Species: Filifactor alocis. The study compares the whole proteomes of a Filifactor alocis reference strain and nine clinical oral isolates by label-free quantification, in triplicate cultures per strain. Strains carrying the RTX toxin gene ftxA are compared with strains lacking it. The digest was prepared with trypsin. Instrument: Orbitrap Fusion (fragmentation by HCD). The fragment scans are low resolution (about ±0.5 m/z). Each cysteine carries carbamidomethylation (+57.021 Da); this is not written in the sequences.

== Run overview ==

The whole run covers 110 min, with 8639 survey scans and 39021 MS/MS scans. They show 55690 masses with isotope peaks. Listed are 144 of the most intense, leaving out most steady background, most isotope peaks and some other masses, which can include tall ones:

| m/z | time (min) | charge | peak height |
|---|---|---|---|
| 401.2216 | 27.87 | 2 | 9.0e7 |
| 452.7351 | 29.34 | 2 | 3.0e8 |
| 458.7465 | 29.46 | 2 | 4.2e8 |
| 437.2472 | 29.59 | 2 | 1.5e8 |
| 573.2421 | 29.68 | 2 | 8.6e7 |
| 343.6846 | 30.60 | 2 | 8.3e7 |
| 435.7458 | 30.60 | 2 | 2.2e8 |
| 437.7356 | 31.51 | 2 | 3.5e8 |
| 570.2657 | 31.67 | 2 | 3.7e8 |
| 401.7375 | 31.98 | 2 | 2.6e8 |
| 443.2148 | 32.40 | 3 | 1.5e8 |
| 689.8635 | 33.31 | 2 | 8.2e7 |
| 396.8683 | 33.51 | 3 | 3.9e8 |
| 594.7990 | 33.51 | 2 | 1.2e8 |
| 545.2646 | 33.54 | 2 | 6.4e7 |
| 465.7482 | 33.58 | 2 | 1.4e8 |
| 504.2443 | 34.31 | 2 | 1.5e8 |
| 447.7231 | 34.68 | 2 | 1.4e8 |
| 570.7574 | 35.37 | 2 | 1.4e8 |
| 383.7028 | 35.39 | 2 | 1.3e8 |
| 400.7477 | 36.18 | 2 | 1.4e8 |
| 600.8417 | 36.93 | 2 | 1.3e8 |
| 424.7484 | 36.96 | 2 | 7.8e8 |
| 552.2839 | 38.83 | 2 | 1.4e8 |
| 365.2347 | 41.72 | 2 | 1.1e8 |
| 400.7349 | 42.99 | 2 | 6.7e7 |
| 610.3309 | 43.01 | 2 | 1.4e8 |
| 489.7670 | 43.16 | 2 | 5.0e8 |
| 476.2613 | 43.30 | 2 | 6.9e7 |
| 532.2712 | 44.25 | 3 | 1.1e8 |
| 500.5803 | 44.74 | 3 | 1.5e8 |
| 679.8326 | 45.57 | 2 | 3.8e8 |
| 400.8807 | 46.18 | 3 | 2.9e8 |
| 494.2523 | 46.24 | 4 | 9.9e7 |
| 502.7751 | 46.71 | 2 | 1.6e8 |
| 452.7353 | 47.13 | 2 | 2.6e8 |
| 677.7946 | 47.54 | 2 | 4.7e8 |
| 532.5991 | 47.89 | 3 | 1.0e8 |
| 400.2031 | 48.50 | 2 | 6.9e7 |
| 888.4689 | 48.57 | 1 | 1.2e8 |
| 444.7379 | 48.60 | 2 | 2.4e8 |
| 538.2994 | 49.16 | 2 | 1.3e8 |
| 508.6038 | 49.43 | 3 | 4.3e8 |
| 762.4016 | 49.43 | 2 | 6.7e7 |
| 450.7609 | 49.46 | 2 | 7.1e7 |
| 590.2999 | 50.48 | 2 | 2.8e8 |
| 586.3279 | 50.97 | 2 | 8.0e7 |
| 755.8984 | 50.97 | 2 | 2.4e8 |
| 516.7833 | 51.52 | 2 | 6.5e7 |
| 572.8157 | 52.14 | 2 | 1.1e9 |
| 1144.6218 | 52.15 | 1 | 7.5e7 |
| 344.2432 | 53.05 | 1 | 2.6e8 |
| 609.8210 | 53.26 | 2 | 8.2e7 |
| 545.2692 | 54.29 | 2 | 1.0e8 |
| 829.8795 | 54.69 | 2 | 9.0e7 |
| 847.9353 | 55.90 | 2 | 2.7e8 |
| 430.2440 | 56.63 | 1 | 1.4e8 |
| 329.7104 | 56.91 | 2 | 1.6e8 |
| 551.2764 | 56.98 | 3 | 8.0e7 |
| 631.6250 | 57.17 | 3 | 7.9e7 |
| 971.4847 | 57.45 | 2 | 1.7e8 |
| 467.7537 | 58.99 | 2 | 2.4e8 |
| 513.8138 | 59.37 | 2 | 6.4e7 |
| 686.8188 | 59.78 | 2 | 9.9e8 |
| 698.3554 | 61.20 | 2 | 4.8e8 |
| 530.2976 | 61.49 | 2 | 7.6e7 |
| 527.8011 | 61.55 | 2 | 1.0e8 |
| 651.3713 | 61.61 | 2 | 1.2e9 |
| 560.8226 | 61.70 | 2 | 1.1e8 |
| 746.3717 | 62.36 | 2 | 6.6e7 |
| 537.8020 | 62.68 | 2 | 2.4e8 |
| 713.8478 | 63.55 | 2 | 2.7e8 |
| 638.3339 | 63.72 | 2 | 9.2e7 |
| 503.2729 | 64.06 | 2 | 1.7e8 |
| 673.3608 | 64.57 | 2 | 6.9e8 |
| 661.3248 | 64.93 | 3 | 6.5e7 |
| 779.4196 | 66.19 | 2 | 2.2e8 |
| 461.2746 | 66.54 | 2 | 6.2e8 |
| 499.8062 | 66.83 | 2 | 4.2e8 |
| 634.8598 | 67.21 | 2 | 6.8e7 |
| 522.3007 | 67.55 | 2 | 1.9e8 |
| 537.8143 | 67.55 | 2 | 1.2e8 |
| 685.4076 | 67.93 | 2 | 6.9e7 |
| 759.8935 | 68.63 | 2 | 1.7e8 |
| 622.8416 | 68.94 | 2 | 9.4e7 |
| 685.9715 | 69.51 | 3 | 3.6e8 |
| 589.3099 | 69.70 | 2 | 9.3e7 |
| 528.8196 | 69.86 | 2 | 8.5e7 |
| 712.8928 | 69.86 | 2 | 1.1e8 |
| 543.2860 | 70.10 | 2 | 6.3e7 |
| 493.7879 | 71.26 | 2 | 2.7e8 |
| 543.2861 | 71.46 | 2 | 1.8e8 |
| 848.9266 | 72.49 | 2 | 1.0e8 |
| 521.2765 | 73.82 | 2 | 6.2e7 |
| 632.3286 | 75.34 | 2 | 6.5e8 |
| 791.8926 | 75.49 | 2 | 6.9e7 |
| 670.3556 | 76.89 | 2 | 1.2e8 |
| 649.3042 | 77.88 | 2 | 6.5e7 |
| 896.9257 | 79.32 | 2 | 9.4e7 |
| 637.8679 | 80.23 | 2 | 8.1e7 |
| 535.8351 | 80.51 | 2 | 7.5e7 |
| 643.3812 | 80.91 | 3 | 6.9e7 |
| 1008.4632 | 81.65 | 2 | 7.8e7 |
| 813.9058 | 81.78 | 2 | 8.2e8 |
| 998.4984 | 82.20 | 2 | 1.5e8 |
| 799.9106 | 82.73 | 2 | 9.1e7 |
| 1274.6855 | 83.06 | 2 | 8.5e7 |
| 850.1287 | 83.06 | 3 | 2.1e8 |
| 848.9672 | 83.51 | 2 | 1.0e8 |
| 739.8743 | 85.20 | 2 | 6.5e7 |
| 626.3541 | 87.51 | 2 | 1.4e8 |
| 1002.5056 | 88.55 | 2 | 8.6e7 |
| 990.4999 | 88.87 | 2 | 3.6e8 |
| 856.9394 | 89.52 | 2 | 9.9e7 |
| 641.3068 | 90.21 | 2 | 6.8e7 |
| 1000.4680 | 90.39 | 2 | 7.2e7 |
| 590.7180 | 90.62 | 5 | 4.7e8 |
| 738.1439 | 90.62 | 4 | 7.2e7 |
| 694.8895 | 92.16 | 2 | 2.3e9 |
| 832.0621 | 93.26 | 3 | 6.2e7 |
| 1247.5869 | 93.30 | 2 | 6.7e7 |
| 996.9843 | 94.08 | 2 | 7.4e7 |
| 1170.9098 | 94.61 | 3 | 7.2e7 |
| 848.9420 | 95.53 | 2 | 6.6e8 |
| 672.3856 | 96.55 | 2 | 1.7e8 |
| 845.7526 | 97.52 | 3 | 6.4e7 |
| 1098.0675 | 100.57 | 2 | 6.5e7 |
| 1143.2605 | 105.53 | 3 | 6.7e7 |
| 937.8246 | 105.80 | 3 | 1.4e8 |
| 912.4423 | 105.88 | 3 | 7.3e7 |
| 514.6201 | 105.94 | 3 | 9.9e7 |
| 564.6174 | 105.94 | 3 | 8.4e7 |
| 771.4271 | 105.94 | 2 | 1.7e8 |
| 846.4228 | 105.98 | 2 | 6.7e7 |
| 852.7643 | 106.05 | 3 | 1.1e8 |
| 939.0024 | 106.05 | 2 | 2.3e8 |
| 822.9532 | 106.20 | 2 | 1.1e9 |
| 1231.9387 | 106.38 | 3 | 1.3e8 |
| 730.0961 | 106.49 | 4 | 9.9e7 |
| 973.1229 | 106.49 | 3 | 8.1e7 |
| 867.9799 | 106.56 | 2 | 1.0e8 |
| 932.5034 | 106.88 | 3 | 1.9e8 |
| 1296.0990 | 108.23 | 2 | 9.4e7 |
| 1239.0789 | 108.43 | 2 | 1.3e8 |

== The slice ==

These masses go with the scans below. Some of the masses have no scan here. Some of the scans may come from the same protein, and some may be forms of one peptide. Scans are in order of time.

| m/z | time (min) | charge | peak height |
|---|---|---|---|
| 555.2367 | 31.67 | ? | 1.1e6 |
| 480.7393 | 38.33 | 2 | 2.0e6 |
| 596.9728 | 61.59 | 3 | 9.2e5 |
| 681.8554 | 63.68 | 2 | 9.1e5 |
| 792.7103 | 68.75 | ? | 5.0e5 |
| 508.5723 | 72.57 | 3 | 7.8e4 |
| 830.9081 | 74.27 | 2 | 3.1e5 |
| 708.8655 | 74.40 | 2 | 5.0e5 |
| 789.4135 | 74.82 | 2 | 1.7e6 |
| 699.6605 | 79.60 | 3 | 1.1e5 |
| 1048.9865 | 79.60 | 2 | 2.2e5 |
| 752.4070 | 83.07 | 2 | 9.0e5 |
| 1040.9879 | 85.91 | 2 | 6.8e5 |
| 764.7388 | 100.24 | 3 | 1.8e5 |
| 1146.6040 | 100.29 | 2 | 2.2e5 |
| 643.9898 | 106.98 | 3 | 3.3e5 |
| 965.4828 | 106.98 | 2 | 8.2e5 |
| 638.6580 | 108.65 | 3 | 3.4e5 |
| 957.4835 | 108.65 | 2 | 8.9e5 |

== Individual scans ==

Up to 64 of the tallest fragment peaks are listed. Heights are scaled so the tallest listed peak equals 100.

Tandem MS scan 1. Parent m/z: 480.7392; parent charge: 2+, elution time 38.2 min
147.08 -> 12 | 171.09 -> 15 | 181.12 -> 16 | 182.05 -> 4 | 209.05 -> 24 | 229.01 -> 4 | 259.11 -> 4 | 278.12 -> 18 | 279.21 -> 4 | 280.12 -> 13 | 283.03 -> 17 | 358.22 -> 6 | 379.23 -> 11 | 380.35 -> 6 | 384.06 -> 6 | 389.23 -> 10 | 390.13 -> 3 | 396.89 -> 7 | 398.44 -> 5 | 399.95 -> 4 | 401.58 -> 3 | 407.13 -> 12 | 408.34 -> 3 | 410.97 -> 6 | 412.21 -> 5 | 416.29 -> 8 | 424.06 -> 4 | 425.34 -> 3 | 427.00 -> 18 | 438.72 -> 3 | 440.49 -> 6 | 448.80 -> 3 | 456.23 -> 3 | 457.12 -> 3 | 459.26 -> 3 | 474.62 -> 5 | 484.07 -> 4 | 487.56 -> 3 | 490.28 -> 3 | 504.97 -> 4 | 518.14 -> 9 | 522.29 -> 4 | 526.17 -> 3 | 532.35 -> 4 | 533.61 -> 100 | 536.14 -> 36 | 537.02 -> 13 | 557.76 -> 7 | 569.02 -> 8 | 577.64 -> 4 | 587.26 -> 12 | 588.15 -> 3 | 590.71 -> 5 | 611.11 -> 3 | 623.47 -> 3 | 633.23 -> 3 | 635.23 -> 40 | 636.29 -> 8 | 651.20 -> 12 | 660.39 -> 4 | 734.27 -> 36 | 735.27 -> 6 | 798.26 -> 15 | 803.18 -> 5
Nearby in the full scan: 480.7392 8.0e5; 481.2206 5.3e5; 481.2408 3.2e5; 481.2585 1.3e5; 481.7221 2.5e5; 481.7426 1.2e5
Proposed peptide: EPVVEEMK
Probability: 99%
Source protein: Anti-sigma B factor (HMPREF0389_01179, D6GSU2)
Fragment annotation:
y1: 147.08
b2-H2O: 209.05
y2: 278.12
y3: 407.13
y4-H2O: 518.14
y4: 536.14
y4 13C: 537.02
y5: 635.23
y5 13C: 636.29
y6: 734.27
y6 13C: 735.27

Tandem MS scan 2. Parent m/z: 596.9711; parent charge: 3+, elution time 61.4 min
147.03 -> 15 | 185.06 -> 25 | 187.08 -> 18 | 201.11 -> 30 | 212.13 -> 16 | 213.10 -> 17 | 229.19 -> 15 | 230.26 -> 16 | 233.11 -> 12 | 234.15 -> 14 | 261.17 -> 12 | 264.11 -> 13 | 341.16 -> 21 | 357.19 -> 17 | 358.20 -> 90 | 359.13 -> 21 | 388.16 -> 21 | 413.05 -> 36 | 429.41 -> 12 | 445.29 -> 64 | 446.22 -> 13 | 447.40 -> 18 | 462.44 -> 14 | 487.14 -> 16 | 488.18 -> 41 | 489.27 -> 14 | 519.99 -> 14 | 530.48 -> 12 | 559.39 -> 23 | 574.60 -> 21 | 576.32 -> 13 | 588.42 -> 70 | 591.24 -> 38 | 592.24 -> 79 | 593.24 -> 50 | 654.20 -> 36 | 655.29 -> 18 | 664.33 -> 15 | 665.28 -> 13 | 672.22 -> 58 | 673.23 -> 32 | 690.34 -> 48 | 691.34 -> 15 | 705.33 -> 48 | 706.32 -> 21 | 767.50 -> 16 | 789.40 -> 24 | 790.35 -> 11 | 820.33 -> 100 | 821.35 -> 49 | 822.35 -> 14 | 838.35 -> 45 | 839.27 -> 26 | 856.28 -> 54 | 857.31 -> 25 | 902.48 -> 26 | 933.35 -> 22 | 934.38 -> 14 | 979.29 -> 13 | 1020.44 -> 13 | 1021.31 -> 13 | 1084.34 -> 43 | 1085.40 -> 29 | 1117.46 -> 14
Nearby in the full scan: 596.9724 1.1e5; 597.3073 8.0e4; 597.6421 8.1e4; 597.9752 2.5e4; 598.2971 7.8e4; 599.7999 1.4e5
Proposed peptide: KTEEPSPSIDLFSPNK
Probability: 99%
Source protein: General stress protein 13 (HMPREF0389_00561, D6GSK3)
Fragment annotation:
y1: 147.03
b2-H2O: 212.13
b2-NH3: 213.10
y2: 261.17
b3-H2O or y3-NH3: 341.16
y3: 358.20
y4: 445.29
y4 13C: 446.22
b4: 488.18
b4 13C: 489.27
y10(2+): 559.39
parent-H2O(3+): 591.24
y5: 592.24
b6-H2O: 654.20
b6-H2O 13C: 655.29
b6: 672.22
b6 13C: 673.23
y6: 705.33
y6 13C: 706.32
y7: 820.33
y7 13C: 821.35
b8-H2O: 838.35
b8-H2O 13C: 839.27
b8: 856.28
b8 13C: 857.31
y8: 933.35
y8 13C: 934.38
y9: 1020.44
b10: 1084.34
b10 13C: 1085.40
y10: 1117.46

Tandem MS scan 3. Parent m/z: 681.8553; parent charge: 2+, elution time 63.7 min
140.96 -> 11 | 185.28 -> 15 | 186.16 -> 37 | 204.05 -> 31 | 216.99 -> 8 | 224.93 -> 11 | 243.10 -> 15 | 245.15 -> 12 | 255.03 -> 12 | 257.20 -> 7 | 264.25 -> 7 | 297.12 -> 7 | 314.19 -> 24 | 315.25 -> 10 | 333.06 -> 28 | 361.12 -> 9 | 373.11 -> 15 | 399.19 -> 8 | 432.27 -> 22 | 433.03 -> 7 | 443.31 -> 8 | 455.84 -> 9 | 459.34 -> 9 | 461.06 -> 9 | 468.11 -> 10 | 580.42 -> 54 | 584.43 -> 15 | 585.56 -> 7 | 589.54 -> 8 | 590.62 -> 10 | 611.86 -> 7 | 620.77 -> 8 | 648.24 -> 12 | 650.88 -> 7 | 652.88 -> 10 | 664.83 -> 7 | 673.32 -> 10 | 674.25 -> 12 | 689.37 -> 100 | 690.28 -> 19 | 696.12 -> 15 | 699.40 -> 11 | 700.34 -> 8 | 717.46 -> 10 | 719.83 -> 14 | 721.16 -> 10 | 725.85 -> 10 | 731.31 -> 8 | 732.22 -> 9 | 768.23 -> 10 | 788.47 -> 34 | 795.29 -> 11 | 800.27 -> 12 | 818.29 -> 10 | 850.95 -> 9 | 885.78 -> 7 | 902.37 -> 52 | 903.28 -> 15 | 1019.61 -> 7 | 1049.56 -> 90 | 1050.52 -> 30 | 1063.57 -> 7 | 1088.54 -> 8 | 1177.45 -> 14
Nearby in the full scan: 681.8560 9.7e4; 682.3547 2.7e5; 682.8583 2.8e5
Proposed peptide: ANQFSVGNIVEGK
Probability: 99%
Source protein: General stress protein 13 (HMPREF0389_00561, D6GSK3)
Fragment annotation:
b2 or y2-H2O: 186.16
y2: 204.05
b3-NH3: 297.12
b3: 314.19
y3: 333.06
y4: 432.27
b4-H2O: 443.31
b4: 461.06
y11-H2O(2+): 580.42
y11(2+): 589.54
y7-NH3: 699.40
b8-H2O: 800.27
b8: 818.29
y9: 902.37
y9 13C: 903.28
y10: 1049.56
y10 13C: 1050.52
y11: 1177.45

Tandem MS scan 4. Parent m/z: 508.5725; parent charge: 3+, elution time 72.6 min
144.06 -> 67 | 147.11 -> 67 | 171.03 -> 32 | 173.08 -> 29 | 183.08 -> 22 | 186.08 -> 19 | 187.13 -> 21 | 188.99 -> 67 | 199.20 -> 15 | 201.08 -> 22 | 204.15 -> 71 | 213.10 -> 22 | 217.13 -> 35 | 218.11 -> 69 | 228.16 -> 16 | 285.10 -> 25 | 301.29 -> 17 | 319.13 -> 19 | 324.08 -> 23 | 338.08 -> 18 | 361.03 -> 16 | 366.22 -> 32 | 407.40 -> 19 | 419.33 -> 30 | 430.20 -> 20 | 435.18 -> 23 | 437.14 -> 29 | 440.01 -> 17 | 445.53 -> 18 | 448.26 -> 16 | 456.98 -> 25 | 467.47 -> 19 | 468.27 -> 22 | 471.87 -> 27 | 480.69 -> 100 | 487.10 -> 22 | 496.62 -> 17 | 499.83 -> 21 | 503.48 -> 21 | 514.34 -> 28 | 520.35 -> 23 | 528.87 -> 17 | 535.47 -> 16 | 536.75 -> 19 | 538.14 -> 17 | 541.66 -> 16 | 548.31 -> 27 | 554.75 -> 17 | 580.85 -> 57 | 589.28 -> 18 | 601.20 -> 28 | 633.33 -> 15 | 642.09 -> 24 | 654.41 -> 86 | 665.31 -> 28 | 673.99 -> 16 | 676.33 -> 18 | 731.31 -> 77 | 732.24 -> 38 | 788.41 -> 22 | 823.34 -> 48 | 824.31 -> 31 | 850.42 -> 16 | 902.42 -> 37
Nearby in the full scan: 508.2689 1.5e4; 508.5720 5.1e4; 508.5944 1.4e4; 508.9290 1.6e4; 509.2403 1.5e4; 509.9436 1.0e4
Proposed peptide: DTFSLHFEVEDGK
Probability: 99%
Source protein: Anti-sigma B factor (HMPREF0389_01179, D6GSU2)
Fragment annotation:
y1: 147.11
y2-H2O: 186.08
y2-NH3: 187.13
a2: 188.99
y2: 204.15
b2: 217.13
y3: 319.13
y4-H2O: 430.20
y4: 448.26
y8(2+): 480.69
y10(2+): 580.85
y11(2+): 654.41
y6: 676.33
y7: 823.34
y7 13C: 824.31

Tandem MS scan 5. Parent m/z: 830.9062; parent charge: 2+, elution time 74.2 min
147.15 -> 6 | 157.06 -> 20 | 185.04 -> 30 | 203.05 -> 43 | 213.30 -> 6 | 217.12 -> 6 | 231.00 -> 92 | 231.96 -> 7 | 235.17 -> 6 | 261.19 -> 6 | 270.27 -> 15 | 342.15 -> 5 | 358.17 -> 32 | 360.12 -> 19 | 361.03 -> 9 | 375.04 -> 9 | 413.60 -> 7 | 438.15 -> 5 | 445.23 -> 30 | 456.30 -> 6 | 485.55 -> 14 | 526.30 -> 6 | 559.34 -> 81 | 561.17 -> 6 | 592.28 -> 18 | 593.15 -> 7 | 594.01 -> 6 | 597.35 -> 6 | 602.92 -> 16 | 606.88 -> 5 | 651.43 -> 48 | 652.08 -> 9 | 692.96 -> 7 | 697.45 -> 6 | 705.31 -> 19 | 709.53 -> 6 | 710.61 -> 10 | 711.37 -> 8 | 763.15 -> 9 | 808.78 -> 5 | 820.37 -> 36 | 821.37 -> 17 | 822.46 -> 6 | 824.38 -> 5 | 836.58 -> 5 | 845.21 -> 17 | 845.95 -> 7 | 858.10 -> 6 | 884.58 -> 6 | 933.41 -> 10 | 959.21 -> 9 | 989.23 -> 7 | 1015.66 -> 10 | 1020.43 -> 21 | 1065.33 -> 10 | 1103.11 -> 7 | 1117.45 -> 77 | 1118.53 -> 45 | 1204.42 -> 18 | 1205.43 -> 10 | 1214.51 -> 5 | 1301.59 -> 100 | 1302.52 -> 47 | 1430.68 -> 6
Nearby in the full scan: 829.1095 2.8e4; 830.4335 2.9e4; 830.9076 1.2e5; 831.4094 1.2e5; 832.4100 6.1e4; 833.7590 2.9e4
Relative to scan 2, this peptide measures about 128.09 Da lighter. The peaks in common include that scan's y4, y5, y6, y7, y8, y9, y10 and y10(2+). Moved by the same mass: scan 2's b4 to 360.12 (b3 here).
Proposed peptide: TEEPSPSIDLFSPNK
Probability: 99%
Source protein: General stress protein 13 (HMPREF0389_00561, D6GSK3)
Fragment annotation:
y1: 147.15
a2: 203.05
b2: 231.00
y2: 261.19
b3-H2O: 342.15
y3: 358.17
b3: 360.12
y4: 445.23
y10(2+): 559.34
y5: 592.28
y5 13C: 593.15
y11(2+): 602.92
y12(2+): 651.43
y6: 705.31
y7: 820.37
y7 13C: 821.37
y8: 933.41
y9: 1020.43
y10: 1117.45
y10 13C: 1118.53
y11: 1204.42
y11 13C: 1205.43
y12: 1301.59
y12 13C: 1302.52
y13: 1430.68

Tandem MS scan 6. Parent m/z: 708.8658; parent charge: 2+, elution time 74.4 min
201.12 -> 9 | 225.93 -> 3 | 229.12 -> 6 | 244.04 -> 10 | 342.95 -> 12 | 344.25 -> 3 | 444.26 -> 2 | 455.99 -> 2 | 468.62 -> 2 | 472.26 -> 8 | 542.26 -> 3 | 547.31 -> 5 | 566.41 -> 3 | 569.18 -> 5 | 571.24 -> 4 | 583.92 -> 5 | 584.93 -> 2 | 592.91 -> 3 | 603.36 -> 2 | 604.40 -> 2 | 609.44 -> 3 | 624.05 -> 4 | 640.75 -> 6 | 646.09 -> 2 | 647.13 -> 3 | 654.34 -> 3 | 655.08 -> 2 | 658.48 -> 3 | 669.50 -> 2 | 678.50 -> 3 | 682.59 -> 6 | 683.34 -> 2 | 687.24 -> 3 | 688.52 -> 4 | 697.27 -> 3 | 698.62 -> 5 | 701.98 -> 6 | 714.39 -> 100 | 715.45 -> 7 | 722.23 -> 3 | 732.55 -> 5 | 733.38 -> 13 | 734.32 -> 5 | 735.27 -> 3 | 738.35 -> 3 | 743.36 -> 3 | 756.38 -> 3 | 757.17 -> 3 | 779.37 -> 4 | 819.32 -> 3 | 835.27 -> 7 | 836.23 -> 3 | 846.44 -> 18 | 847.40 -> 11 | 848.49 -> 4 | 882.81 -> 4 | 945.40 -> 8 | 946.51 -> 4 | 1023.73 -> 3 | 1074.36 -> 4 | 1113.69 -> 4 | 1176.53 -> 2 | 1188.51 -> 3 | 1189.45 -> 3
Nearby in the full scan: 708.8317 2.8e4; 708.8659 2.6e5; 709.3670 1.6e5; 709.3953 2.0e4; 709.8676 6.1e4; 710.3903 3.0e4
Proposed peptide: DINEVISVGDEVK
Probability: 99%
Source protein: General stress protein 13 (HMPREF0389_00561, D6GSK3)
Fragment annotation:
a2: 201.12
b3: 342.95
a4: 444.26
b4 or y4-H2O: 472.26
y5: 547.31
b5: 571.24
y7: 733.38
y7 13C: 734.32
a7: 743.36
y8: 846.44
y8 13C: 847.40
y9: 945.40
y9 13C: 946.51
y11: 1188.51

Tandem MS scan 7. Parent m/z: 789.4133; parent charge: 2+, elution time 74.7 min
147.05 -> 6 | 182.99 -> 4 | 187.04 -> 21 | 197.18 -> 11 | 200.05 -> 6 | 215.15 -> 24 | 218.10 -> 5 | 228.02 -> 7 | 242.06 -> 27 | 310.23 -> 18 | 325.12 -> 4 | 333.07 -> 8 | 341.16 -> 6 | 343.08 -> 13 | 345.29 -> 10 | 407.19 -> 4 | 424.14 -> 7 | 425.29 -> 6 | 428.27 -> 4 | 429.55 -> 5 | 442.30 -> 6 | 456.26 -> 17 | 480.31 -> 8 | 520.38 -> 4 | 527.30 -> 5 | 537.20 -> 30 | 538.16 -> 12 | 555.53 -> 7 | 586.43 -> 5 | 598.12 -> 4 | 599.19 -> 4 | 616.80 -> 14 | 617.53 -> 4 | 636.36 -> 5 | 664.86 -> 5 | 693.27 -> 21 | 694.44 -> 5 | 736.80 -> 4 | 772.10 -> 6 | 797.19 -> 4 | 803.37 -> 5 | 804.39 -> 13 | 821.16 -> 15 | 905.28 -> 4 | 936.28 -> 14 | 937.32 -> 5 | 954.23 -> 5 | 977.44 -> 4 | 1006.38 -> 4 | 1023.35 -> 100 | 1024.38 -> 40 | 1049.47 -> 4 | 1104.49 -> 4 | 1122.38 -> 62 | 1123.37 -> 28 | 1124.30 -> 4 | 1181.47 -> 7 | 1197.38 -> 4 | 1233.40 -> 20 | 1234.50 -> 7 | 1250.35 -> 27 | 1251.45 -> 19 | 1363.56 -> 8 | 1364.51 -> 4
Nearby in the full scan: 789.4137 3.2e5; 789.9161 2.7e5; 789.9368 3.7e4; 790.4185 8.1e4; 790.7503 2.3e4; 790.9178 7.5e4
Proposed peptide: LTIQVSDQGVGFDAK
Probability: 99%
Source protein: Anti-sigma B factor (HMPREF0389_01179, D6GSU2)
Fragment annotation:
y1: 147.05
a2: 187.04
b2-H2O: 197.18
y2-H2O: 200.05
b2: 215.15
y2: 218.10
b3-H2O: 310.23
y3: 333.07
a4: 428.27
b4: 456.26
y4: 480.31
a5: 527.30
y5 or b5-H2O: 537.20
y12-H2O(2+): 616.80
y6: 636.36
y7: 693.27
y7 13C: 694.44
y8-H2O: 803.37
y8-NH3: 804.39
y8: 821.16
y9: 936.28
y9 13C: 937.32
y10-NH3: 1006.38
y10: 1023.35
y10 13C: 1024.38
y11-H2O: 1104.49
y11: 1122.38
y11 13C: 1123.37
y12-NH3: 1233.40
y12-NH3 13C: 1234.50
y12: 1250.35
y12 13C: 1251.45
y13: 1363.56
y13 13C: 1364.51

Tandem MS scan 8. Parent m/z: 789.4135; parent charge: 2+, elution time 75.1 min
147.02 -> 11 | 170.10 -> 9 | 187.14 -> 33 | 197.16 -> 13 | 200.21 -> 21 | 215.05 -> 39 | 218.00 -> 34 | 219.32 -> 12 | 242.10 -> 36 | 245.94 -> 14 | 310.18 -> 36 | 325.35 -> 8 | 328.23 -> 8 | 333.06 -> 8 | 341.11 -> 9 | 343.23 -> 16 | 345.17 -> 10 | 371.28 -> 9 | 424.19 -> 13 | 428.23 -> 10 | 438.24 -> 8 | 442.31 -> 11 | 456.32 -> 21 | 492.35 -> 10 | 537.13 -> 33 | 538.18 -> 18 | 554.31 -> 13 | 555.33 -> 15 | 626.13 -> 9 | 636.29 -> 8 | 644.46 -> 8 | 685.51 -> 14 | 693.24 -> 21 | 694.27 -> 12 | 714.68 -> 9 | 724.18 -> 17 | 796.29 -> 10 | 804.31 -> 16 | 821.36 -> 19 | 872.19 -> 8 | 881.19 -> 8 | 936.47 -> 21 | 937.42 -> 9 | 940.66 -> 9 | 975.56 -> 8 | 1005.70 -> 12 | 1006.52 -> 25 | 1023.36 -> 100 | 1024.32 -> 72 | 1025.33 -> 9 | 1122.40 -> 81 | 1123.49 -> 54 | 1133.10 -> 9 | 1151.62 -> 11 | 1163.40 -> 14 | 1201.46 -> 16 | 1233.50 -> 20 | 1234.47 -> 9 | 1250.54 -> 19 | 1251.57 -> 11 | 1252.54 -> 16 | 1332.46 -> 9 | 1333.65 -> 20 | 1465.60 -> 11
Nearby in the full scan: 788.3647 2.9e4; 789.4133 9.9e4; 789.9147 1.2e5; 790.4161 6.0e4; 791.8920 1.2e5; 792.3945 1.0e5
Same precursor as scan 7 and at about the same time. Recurring here: scan 7's y3, y6, y7, y8, y9, y10, y11 and y12.
Proposed peptide: LTIQVSDQGVGFDAK
Probability: 99%
Source protein: Anti-sigma B factor (HMPREF0389_01179, D6GSU2)
Fragment annotation:
y1: 147.02
a2: 187.14
b2-H2O: 197.16
b2: 215.05
y2: 218.00
b3-H2O: 310.18
b3: 328.23
y3: 333.06
a4: 428.23
b4-H2O: 438.24
b4: 456.32
y5: 537.13
b5: 555.33
y6: 636.29
y7: 693.24
y7 13C: 694.27
y8-NH3: 804.31
y8: 821.36
y9: 936.47
y9 13C: 937.42
y10: 1023.36
y10 13C: 1024.32
y11: 1122.40
y11 13C: 1123.49
y12-NH3: 1233.50
y12-NH3 13C: 1234.47
y12: 1250.54
y12 13C: 1251.57

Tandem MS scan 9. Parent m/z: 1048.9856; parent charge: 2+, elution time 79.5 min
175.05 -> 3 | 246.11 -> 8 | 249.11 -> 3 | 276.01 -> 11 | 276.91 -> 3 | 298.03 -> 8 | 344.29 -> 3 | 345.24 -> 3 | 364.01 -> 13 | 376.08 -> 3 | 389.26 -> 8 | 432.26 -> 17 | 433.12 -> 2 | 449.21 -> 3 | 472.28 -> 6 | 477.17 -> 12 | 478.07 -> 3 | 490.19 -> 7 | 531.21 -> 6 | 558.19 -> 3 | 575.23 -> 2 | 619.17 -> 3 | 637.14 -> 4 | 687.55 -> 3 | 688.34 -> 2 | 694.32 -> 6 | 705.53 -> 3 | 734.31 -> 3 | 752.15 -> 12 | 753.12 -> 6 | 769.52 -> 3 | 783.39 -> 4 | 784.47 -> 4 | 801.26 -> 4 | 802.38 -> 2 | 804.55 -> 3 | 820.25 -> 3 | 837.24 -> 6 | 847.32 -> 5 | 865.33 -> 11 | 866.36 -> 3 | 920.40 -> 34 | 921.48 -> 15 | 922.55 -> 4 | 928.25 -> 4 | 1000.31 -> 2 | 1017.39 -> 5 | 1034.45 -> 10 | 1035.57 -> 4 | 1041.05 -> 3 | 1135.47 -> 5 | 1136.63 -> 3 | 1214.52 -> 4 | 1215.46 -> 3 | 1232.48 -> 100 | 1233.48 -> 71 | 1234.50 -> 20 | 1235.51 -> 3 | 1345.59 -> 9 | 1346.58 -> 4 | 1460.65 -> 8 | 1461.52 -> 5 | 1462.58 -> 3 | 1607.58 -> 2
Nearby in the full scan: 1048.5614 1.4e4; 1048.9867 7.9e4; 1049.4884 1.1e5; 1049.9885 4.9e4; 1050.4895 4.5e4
Proposed peptide: DCITM(ox)DLPTNPEYVSVAR
Probability: 99%
Source protein: Anti-sigma B factor (HMPREF0389_01179, D6GSU2)
Fragment annotation:
y1: 175.05
y2: 246.11
b2: 276.01
y3: 345.24
y4: 432.26
y4 13C: 433.12
b4: 490.19
y5: 531.21
b5-H2O: 619.17
b5: 637.14
y6: 694.32
b6-H2O: 734.31
b6: 752.15
b6 13C: 753.12
y14(2+): 804.55
a7: 837.24
b7-H2O: 847.32
b7: 865.33
b7 13C: 866.36
y8: 920.40
y8 13C: 921.48
y9-NH3: 1017.39
y9: 1034.45
y9 13C: 1035.57
y10: 1135.47
y10 13C: 1136.63
y11-H2O: 1214.52
y11: 1232.48
y11 13C: 1233.48
y12: 1345.59
y12 13C: 1346.58
y13: 1460.65
y13 13C: 1461.52

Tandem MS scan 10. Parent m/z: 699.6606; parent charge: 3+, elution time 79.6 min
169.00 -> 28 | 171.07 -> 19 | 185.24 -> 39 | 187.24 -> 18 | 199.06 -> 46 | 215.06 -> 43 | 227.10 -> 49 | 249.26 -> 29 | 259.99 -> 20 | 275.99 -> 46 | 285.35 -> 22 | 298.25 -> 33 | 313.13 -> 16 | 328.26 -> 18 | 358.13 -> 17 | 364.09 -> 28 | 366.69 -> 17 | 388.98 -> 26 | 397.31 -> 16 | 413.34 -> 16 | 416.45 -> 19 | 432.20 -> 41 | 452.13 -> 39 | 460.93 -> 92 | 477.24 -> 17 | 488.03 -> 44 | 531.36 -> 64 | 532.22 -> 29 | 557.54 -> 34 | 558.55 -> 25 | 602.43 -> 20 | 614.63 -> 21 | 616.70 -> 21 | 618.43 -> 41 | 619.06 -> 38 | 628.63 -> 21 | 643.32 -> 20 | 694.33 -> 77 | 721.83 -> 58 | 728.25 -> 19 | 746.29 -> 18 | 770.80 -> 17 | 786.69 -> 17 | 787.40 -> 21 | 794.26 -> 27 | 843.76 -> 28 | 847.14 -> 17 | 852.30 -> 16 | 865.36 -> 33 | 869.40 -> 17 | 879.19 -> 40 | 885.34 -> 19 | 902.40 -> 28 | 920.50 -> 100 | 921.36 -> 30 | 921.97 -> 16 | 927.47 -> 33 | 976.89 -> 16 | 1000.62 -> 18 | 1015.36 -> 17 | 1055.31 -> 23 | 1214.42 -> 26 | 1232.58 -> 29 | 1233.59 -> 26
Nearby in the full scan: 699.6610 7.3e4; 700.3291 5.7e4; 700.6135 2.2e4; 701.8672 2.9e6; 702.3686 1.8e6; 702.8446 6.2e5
The same neutral mass as scan 9, in a different charge state and at about the same time. Recurring here: that scan's b2, b7, y4, y5, y6, y8 and y11.
Proposed peptide: DCITM(ox)DLPTNPEYVSVAR
Probability: 90%
Source protein: Anti-sigma B factor (HMPREF0389_01179, D6GSU2)
Fragment annotation:
b2: 275.99
b3: 388.98
y4: 432.20
y8(2+): 460.93
y5: 531.36
y11(2+): 616.70
y6: 694.33
b7: 865.36
y8-H2O or y16-H2O(2+): 902.40
y8: 920.50
y8 13C: 921.36
y11: 1232.58
y11 13C: 1233.59

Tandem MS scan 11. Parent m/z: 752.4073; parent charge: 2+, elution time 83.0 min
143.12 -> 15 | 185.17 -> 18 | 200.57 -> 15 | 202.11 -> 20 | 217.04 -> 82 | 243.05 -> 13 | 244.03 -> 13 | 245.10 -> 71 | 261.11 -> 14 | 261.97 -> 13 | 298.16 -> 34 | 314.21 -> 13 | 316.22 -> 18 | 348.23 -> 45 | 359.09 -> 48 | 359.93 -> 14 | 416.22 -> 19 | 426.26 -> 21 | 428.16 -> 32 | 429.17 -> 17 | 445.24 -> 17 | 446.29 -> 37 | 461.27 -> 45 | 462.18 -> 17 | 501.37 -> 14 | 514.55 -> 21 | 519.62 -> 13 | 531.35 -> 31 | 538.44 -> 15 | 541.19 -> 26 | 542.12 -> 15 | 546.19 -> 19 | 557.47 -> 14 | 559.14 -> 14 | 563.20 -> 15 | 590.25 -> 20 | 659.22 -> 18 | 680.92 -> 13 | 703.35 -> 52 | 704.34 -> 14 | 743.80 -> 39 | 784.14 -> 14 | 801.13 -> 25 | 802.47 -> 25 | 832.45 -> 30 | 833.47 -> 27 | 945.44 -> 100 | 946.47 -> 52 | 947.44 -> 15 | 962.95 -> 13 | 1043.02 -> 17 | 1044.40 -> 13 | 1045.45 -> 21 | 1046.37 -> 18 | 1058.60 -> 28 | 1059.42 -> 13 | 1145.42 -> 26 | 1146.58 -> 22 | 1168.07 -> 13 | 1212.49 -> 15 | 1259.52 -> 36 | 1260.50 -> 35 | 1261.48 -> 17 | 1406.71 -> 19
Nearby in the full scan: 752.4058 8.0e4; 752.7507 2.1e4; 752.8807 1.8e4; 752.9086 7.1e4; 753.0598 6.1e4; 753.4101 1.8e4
Proposed peptide: unidentified

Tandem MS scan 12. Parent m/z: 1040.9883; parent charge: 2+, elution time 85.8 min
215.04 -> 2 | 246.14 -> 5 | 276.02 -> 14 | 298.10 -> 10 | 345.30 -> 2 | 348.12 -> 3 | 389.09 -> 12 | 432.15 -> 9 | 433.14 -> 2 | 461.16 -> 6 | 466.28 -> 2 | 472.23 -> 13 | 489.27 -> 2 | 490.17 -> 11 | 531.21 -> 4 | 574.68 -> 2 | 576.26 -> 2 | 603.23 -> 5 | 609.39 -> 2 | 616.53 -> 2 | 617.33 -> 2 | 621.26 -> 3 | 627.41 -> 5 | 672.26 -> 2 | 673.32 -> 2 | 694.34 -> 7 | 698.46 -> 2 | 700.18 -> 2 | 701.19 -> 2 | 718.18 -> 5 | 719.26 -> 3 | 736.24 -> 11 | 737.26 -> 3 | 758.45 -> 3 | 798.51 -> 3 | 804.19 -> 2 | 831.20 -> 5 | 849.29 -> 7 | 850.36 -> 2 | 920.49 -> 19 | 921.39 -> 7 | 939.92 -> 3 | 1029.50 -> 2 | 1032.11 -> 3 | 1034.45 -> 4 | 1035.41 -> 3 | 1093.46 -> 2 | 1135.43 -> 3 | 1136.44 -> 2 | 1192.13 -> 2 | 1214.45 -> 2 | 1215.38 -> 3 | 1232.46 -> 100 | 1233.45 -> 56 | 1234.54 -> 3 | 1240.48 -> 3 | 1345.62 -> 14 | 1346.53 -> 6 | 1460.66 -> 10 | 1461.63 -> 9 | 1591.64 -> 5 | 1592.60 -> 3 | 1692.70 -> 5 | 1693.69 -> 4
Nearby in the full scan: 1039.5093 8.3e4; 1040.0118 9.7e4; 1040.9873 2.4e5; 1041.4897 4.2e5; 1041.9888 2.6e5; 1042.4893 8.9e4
Compared with scan 9, this peptide measures about 15.99 Da lighter. Recurring here: scan 9's y5, y6, y8, y9, y10, y11, y12 and y13. Shifted by that mass: that scan's b5 to 621.26, b6 to 736.24, b7 to 849.29.
Proposed peptide: DCITMDLPTNPEYVSVAR
Probability: 99%
Source protein: Anti-sigma B factor (HMPREF0389_01179, D6GSU2)
Fragment annotation:
y2: 246.14
b2: 276.02
y3: 345.30
b3: 389.09
y4: 432.15
y4 13C: 433.14
b4-H2O: 472.23
b4: 490.17
y5: 531.21
b5-H2O: 603.23
b5: 621.26
y12(2+): 673.32
y6: 694.34
b6-H2O: 718.18
b6-H2O 13C: 719.26
b6: 736.24
b6 13C: 737.26
b7-H2O: 831.20
b7: 849.29
b7 13C: 850.36
y8: 920.49
y8 13C: 921.39
parent-H2O(2+): 1032.11
y9: 1034.45
y9 13C: 1035.41
y10: 1135.43
y10 13C: 1136.44
y11: 1232.46
y11 13C: 1233.45
b11-H2O: 1240.48
y12: 1345.62
y12 13C: 1346.53
y13: 1460.66
y13 13C: 1461.63
y14: 1591.64
y14 13C: 1592.60
y15: 1692.70
y15 13C: 1693.69

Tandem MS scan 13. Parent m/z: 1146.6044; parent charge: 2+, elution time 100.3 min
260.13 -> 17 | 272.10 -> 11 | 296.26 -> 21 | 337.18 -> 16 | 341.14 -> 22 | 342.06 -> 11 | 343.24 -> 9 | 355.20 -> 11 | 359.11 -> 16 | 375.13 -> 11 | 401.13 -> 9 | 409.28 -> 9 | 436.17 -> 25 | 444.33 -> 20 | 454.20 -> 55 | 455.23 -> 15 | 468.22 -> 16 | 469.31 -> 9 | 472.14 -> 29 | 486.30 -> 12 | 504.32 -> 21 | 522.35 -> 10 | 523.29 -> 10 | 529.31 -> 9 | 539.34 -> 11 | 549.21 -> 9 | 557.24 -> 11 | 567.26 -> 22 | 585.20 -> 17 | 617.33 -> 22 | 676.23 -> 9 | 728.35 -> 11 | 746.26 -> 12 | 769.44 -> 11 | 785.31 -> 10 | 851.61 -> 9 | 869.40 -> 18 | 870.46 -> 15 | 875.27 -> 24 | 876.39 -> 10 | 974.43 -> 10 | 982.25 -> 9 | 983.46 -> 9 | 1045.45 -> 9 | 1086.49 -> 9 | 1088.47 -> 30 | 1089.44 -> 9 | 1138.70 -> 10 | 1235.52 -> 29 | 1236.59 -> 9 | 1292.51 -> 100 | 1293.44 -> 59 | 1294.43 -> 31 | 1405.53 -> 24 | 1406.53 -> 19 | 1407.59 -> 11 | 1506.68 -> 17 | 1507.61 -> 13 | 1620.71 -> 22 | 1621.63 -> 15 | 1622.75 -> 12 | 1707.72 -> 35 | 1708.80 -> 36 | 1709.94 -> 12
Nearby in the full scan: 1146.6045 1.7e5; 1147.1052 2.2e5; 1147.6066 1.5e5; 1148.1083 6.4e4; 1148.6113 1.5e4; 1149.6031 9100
Proposed peptide: LTVSAISNTIGFNVEEIEDIK
Probability: 99%
Source protein: Anti-sigma B factor (HMPREF0389_01179, D6GSU2)
Fragment annotation:
y2: 260.13
y3: 375.13
b4: 401.13
b5-H2O: 454.20
b5-H2O 13C: 455.23
b5: 472.14
y4: 504.32
a6: 557.24
b6-H2O: 567.26
b6: 585.20
y5: 617.33
y6-H2O: 728.35
y6: 746.26
b8-NH3: 769.44
b9-H2O: 869.40
y7: 875.27
y7 13C: 876.39
y8: 974.43
y9: 1088.47
y9 13C: 1089.44
y10: 1235.52
y10 13C: 1236.59
y11: 1292.51
y11 13C: 1293.44
y12: 1405.53
y12 13C: 1406.53
y13: 1506.68
y13 13C: 1507.61
y14: 1620.71
y14 13C: 1621.63
y15: 1707.72
y15 13C: 1708.80

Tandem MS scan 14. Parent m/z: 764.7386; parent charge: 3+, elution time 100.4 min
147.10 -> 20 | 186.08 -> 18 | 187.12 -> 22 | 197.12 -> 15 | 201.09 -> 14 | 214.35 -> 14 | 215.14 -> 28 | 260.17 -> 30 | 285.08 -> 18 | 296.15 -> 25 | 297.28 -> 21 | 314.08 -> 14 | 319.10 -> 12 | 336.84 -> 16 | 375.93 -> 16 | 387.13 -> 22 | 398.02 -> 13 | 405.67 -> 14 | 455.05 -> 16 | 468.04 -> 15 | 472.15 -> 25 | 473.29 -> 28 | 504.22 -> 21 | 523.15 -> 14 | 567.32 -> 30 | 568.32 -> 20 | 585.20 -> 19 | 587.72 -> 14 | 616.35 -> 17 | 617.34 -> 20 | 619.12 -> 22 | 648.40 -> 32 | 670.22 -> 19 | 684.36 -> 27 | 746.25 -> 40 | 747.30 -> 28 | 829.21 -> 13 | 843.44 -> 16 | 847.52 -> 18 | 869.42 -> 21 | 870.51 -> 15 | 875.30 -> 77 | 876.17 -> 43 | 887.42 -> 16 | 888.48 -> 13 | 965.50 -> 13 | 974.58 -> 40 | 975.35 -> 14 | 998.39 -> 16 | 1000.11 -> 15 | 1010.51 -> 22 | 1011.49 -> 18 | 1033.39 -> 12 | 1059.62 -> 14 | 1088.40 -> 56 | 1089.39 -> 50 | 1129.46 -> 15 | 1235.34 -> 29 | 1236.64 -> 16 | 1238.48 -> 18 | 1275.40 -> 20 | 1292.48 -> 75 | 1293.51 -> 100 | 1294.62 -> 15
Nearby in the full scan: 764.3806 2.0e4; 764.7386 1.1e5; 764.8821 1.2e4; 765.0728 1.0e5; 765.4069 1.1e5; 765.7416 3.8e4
Same neutral mass as scan 13, at another charge and at about the same time. The peaks in common include that scan's y4, y5, y6, y7, y8, y9, y10 and y11.
Proposed peptide: LTVSAISNTIGFNVEEIEDIK
Probability: 99%
Source protein: Anti-sigma B factor (HMPREF0389_01179, D6GSU2)
Fragment annotation:
y1: 147.10
a2: 187.12
b2: 215.14
y2: 260.17
b3-H2O: 296.15
b3: 314.08
b5: 472.15
y4: 504.22
b6-H2O: 567.32
b6: 585.20
y5: 617.34
y6: 746.25
b9-H2O: 869.42
b9-H2O 13C: 870.51
y7: 875.30
y7 13C: 876.17
b9: 887.42
y8: 974.58
y9: 1088.40
y10: 1235.34
y11: 1292.48

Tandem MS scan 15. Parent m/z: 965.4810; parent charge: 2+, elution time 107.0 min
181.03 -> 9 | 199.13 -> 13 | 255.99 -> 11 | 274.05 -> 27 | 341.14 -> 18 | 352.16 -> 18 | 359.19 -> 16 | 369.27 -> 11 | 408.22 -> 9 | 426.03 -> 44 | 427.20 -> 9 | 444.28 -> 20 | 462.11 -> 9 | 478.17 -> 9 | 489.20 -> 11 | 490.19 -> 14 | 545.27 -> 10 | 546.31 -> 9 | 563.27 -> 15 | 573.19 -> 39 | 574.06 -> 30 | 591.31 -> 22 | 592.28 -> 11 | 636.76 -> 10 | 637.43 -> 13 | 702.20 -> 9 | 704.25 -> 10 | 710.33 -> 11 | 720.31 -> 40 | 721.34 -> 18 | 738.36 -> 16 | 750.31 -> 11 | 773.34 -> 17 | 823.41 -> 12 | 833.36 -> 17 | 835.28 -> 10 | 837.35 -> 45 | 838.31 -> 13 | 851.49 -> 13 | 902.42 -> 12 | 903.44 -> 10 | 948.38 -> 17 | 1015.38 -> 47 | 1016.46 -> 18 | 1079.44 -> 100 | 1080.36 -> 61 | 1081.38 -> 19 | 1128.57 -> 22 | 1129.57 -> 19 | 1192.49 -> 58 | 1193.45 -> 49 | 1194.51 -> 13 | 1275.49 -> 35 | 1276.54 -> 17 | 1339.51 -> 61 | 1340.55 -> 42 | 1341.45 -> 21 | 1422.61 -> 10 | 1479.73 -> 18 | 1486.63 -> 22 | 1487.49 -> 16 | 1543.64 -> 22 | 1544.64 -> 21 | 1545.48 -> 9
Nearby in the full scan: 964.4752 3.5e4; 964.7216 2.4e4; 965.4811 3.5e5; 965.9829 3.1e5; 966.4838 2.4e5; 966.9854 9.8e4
Proposed peptide: ESGLGFFIIESLM(ox)DEVK
Probability: 99%
Source protein: Anti-sigma B factor (HMPREF0389_01179, D6GSU2)
Fragment annotation:
b2-H2O: 199.13
b3-H2O: 255.99
b3: 274.05
a4: 359.19
b5-H2O: 426.03
b5-H2O 13C: 427.20
y4: 490.19
a6: 563.27
b6-H2O: 573.19
b6: 591.31
a7: 710.33
b7-H2O: 720.31
b7-H2O 13C: 721.34
b7: 738.36
y6: 750.31
b8-H2O: 833.36
y7: 837.35
y7 13C: 838.31
b8: 851.49
y8-H2O: 948.38
y9: 1079.44
y9 13C: 1080.36
y10: 1192.49
y10 13C: 1193.45
b12-H2O: 1275.49
b12-H2O 13C: 1276.54
y11: 1339.51
y11 13C: 1340.55
b13-H2O: 1422.61
y12: 1486.63
y12 13C: 1487.49
y13: 1543.64
y13 13C: 1544.64

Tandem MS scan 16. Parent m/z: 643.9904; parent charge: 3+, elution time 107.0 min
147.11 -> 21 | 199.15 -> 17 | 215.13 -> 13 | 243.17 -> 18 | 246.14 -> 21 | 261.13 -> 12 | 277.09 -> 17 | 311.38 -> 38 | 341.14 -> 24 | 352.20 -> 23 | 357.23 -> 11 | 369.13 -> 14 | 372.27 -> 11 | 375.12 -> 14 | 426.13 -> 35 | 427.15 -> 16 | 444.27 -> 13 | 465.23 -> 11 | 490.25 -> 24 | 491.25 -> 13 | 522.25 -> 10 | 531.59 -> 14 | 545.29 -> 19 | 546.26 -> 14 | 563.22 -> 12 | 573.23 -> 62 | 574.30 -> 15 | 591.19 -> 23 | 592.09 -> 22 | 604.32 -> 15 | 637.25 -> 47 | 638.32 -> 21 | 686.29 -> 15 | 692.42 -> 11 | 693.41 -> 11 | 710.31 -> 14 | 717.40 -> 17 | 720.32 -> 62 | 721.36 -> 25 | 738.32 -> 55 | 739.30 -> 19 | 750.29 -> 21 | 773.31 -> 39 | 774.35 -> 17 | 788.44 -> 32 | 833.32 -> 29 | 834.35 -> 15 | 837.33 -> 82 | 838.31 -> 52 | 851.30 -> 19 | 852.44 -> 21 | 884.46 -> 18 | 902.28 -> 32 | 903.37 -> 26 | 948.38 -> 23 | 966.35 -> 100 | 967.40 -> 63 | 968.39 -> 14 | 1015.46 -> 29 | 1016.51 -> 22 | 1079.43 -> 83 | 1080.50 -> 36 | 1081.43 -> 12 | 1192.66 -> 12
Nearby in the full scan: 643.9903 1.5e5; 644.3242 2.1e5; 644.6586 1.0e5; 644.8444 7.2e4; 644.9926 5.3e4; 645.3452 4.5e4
The same neutral mass as scan 15, in a different charge state and at about the same time. The peaks in common include scan 15's b6, b7, b8, y4, y6, y7, y9 and y10.
Proposed peptide: ESGLGFFIIESLM(ox)DEVK
Probability: 99%
Source protein: Anti-sigma B factor (HMPREF0389_01179, D6GSU2)
Fragment annotation:
y1: 147.11
y2: 246.14
b4-H2O: 369.13
y3: 375.12
b8(2+) or b5-H2O: 426.13
b5: 444.27
y4: 490.25
a6: 563.22
b6-H2O: 573.23
b6-H2O 13C: 574.30
b6: 591.19
y5: 637.25
y5 13C: 638.32
a7: 710.31
b7-H2O: 720.32
b7-H2O 13C: 721.36
b7: 738.32
b7 13C: 739.30
y6: 750.29
b8-H2O: 833.32
b8-H2O 13C: 834.35
y7: 837.33
y7 13C: 838.31
b8: 851.30
y8-H2O: 948.38
y8: 966.35
y8 13C: 967.40
y9: 1079.43
y9 13C: 1080.50
y10: 1192.66

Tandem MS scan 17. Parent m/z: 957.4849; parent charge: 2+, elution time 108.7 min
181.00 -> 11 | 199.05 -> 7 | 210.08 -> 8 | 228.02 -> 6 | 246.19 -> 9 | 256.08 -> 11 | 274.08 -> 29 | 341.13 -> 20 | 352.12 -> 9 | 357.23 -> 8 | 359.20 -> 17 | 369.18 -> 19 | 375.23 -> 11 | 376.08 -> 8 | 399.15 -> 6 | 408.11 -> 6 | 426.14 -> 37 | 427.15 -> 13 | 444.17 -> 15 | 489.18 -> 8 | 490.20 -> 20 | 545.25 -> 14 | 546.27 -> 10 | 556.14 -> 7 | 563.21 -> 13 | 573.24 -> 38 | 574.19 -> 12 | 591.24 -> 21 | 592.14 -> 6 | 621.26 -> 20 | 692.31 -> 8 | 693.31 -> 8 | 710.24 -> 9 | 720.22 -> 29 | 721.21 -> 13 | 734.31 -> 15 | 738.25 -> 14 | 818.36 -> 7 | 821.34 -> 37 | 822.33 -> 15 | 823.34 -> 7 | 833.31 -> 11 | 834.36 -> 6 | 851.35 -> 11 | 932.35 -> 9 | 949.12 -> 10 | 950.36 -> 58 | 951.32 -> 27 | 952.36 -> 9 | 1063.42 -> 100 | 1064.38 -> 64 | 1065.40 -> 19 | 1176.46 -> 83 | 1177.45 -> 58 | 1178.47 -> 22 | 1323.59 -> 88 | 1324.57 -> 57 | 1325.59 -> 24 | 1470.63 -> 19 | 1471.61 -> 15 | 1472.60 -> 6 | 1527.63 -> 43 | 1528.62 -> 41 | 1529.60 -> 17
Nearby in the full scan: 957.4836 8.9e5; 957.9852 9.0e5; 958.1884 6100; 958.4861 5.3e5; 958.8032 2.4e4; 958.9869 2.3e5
Compared with scan 15, this peptide measures about 15.99 Da lighter. Recurring here: that scan's b3, b6, b7, b8 and y4. Moved by the same mass: that scan's y6 to 734.31, y7 to 821.34, y9 to 1063.42, y10 to 1176.46, y11 to 1323.59.
Proposed peptide: ESGLGFFIIESLMDEVK
Probability: 99%
Source protein: Anti-sigma B factor (HMPREF0389_01179, D6GSU2)
Fragment annotation:
b2-H2O: 199.05
y2-H2O: 228.02
y2: 246.19
b3-H2O: 256.08
b3: 274.08
y3-H2O: 357.23
a4: 359.20
b4-H2O: 369.18
y3: 375.23
b5-H2O: 426.14
b5-H2O 13C: 427.15
b5: 444.17
y4: 490.20
a6: 563.21
b6-H2O: 573.24
b6-H2O 13C: 574.19
b6: 591.24
b6 13C: 592.14
y5: 621.26
a7: 710.24
b7-H2O: 720.22
b7-H2O 13C: 721.21
y6: 734.31
b7: 738.25
y7: 821.34
y7 13C: 822.33
b8-H2O: 833.31
b8: 851.35
y8-H2O: 932.35
y8: 950.36
y8 13C: 951.32
y9: 1063.42
y9 13C: 1064.38
y10: 1176.46
y10 13C: 1177.45
y11: 1323.59
y11 13C: 1324.57
y12: 1470.63
y12 13C: 1471.61
y13: 1527.63
y13 13C: 1528.62

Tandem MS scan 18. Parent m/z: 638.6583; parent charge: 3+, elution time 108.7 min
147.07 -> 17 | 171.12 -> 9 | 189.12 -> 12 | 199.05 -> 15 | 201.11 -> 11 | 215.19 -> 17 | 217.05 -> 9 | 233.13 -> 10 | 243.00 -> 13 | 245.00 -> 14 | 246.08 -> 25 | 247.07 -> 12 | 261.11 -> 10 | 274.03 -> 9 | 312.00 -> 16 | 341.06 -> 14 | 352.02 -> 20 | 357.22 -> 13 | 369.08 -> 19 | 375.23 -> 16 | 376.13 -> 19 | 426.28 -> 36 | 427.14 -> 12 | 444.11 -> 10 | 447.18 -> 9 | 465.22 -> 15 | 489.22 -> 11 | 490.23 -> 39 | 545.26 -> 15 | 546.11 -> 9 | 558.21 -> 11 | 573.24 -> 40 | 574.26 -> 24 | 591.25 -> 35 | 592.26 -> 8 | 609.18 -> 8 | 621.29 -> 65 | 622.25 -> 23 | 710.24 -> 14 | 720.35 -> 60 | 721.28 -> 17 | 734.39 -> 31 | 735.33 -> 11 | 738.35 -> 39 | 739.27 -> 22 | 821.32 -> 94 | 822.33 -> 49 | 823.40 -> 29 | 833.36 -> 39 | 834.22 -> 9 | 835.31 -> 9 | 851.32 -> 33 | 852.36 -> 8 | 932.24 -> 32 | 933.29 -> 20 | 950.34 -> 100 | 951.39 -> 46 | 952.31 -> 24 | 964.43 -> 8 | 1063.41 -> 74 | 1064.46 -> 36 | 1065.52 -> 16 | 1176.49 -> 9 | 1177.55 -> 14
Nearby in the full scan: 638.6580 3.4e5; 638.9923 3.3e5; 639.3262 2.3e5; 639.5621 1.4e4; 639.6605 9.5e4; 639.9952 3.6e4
Same neutral mass as scan 17, at another charge and at about the same time. Shared peaks include that scan's y3, y4, y5, y6, y7, y8, y9 and y10.
Proposed peptide: ESGLGFFIIESLMDEVK
Probability: 99%
Source protein: Anti-sigma B factor (HMPREF0389_01179, D6GSU2)
Fragment annotation:
y1: 147.07
a2: 189.12
b2-H2O: 199.05
b2: 217.05
y2 or a3: 246.08
b3: 274.03
y3-H2O: 357.22
b4-H2O: 369.08
y3: 375.23
b8(2+): 426.28
b5: 444.11
y4: 490.23
b6-H2O: 573.24
b6: 591.25
b6 13C: 592.26
y5: 621.29
y5 13C: 622.25
b7-H2O: 720.35
b7-H2O 13C: 721.28
y6: 734.39
y6 13C: 735.33
b7: 738.35
b7 13C: 739.27
y7: 821.32
y7 13C: 822.33
b8: 851.32
b8 13C: 852.36
y8: 950.34
y8 13C: 951.39
b9: 964.43
y9: 1063.41
y9 13C: 1064.46
y10: 1176.49

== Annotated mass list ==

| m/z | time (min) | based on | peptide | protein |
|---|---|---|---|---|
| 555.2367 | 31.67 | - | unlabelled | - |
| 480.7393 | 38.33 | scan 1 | EPVVEEMK | Anti-sigma B factor (D6GSU2) |
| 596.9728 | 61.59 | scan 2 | KTEEPSPSIDLFSPNK | General stress protein 13 (D6GSK3) |
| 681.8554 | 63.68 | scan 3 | ANQFSVGNIVEGK | General stress protein 13 (D6GSK3) |
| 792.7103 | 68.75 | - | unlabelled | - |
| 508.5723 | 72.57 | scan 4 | DTFSLHFEVEDGK | Anti-sigma B factor (D6GSU2) |
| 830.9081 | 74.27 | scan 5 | TEEPSPSIDLFSPNK | General stress protein 13 (D6GSK3) |
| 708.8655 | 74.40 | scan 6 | DINEVISVGDEVK | General stress protein 13 (D6GSK3) |
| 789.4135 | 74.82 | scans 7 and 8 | LTIQVSDQGVGFDAK | Anti-sigma B factor (D6GSU2) |
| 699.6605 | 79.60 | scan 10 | DCITM(ox)DLPTNPEYVSVAR | Anti-sigma B factor (D6GSU2) |
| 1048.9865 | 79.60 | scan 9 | DCITM(ox)DLPTNPEYVSVAR | Anti-sigma B factor (D6GSU2) |
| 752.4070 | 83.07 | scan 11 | unlabelled | - |
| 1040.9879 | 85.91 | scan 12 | DCITMDLPTNPEYVSVAR | Anti-sigma B factor (D6GSU2) |
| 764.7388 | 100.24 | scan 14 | LTVSAISNTIGFNVEEIEDIK | Anti-sigma B factor (D6GSU2) |
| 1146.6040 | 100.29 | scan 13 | LTVSAISNTIGFNVEEIEDIK | Anti-sigma B factor (D6GSU2) |
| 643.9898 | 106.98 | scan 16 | ESGLGFFIIESLM(ox)DEVK | Anti-sigma B factor (D6GSU2) |
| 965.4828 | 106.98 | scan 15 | ESGLGFFIIESLM(ox)DEVK | Anti-sigma B factor (D6GSU2) |
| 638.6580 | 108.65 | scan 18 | ESGLGFFIIESLMDEVK | Anti-sigma B factor (D6GSU2) |
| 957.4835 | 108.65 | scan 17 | ESGLGFFIIESLMDEVK | Anti-sigma B factor (D6GSU2) |

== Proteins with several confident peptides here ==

- Scans 1, 4, 7, 8, 9, 10, 12, 13, 14, 15, 16, 17 and 18: 6 peptides of Anti-sigma B factor (HMPREF0389_01179, D6GSU2). These scans cover residues 10-48, 65-92 and 96-120 of its 141 residues.
- Scans 2, 3, 5 and 6: 4 peptides of General stress protein 13 (HMPREF0389_00561, D6GSK3). These scans cover residues 2-14, 47-59 and 95-110 of its 139 residues.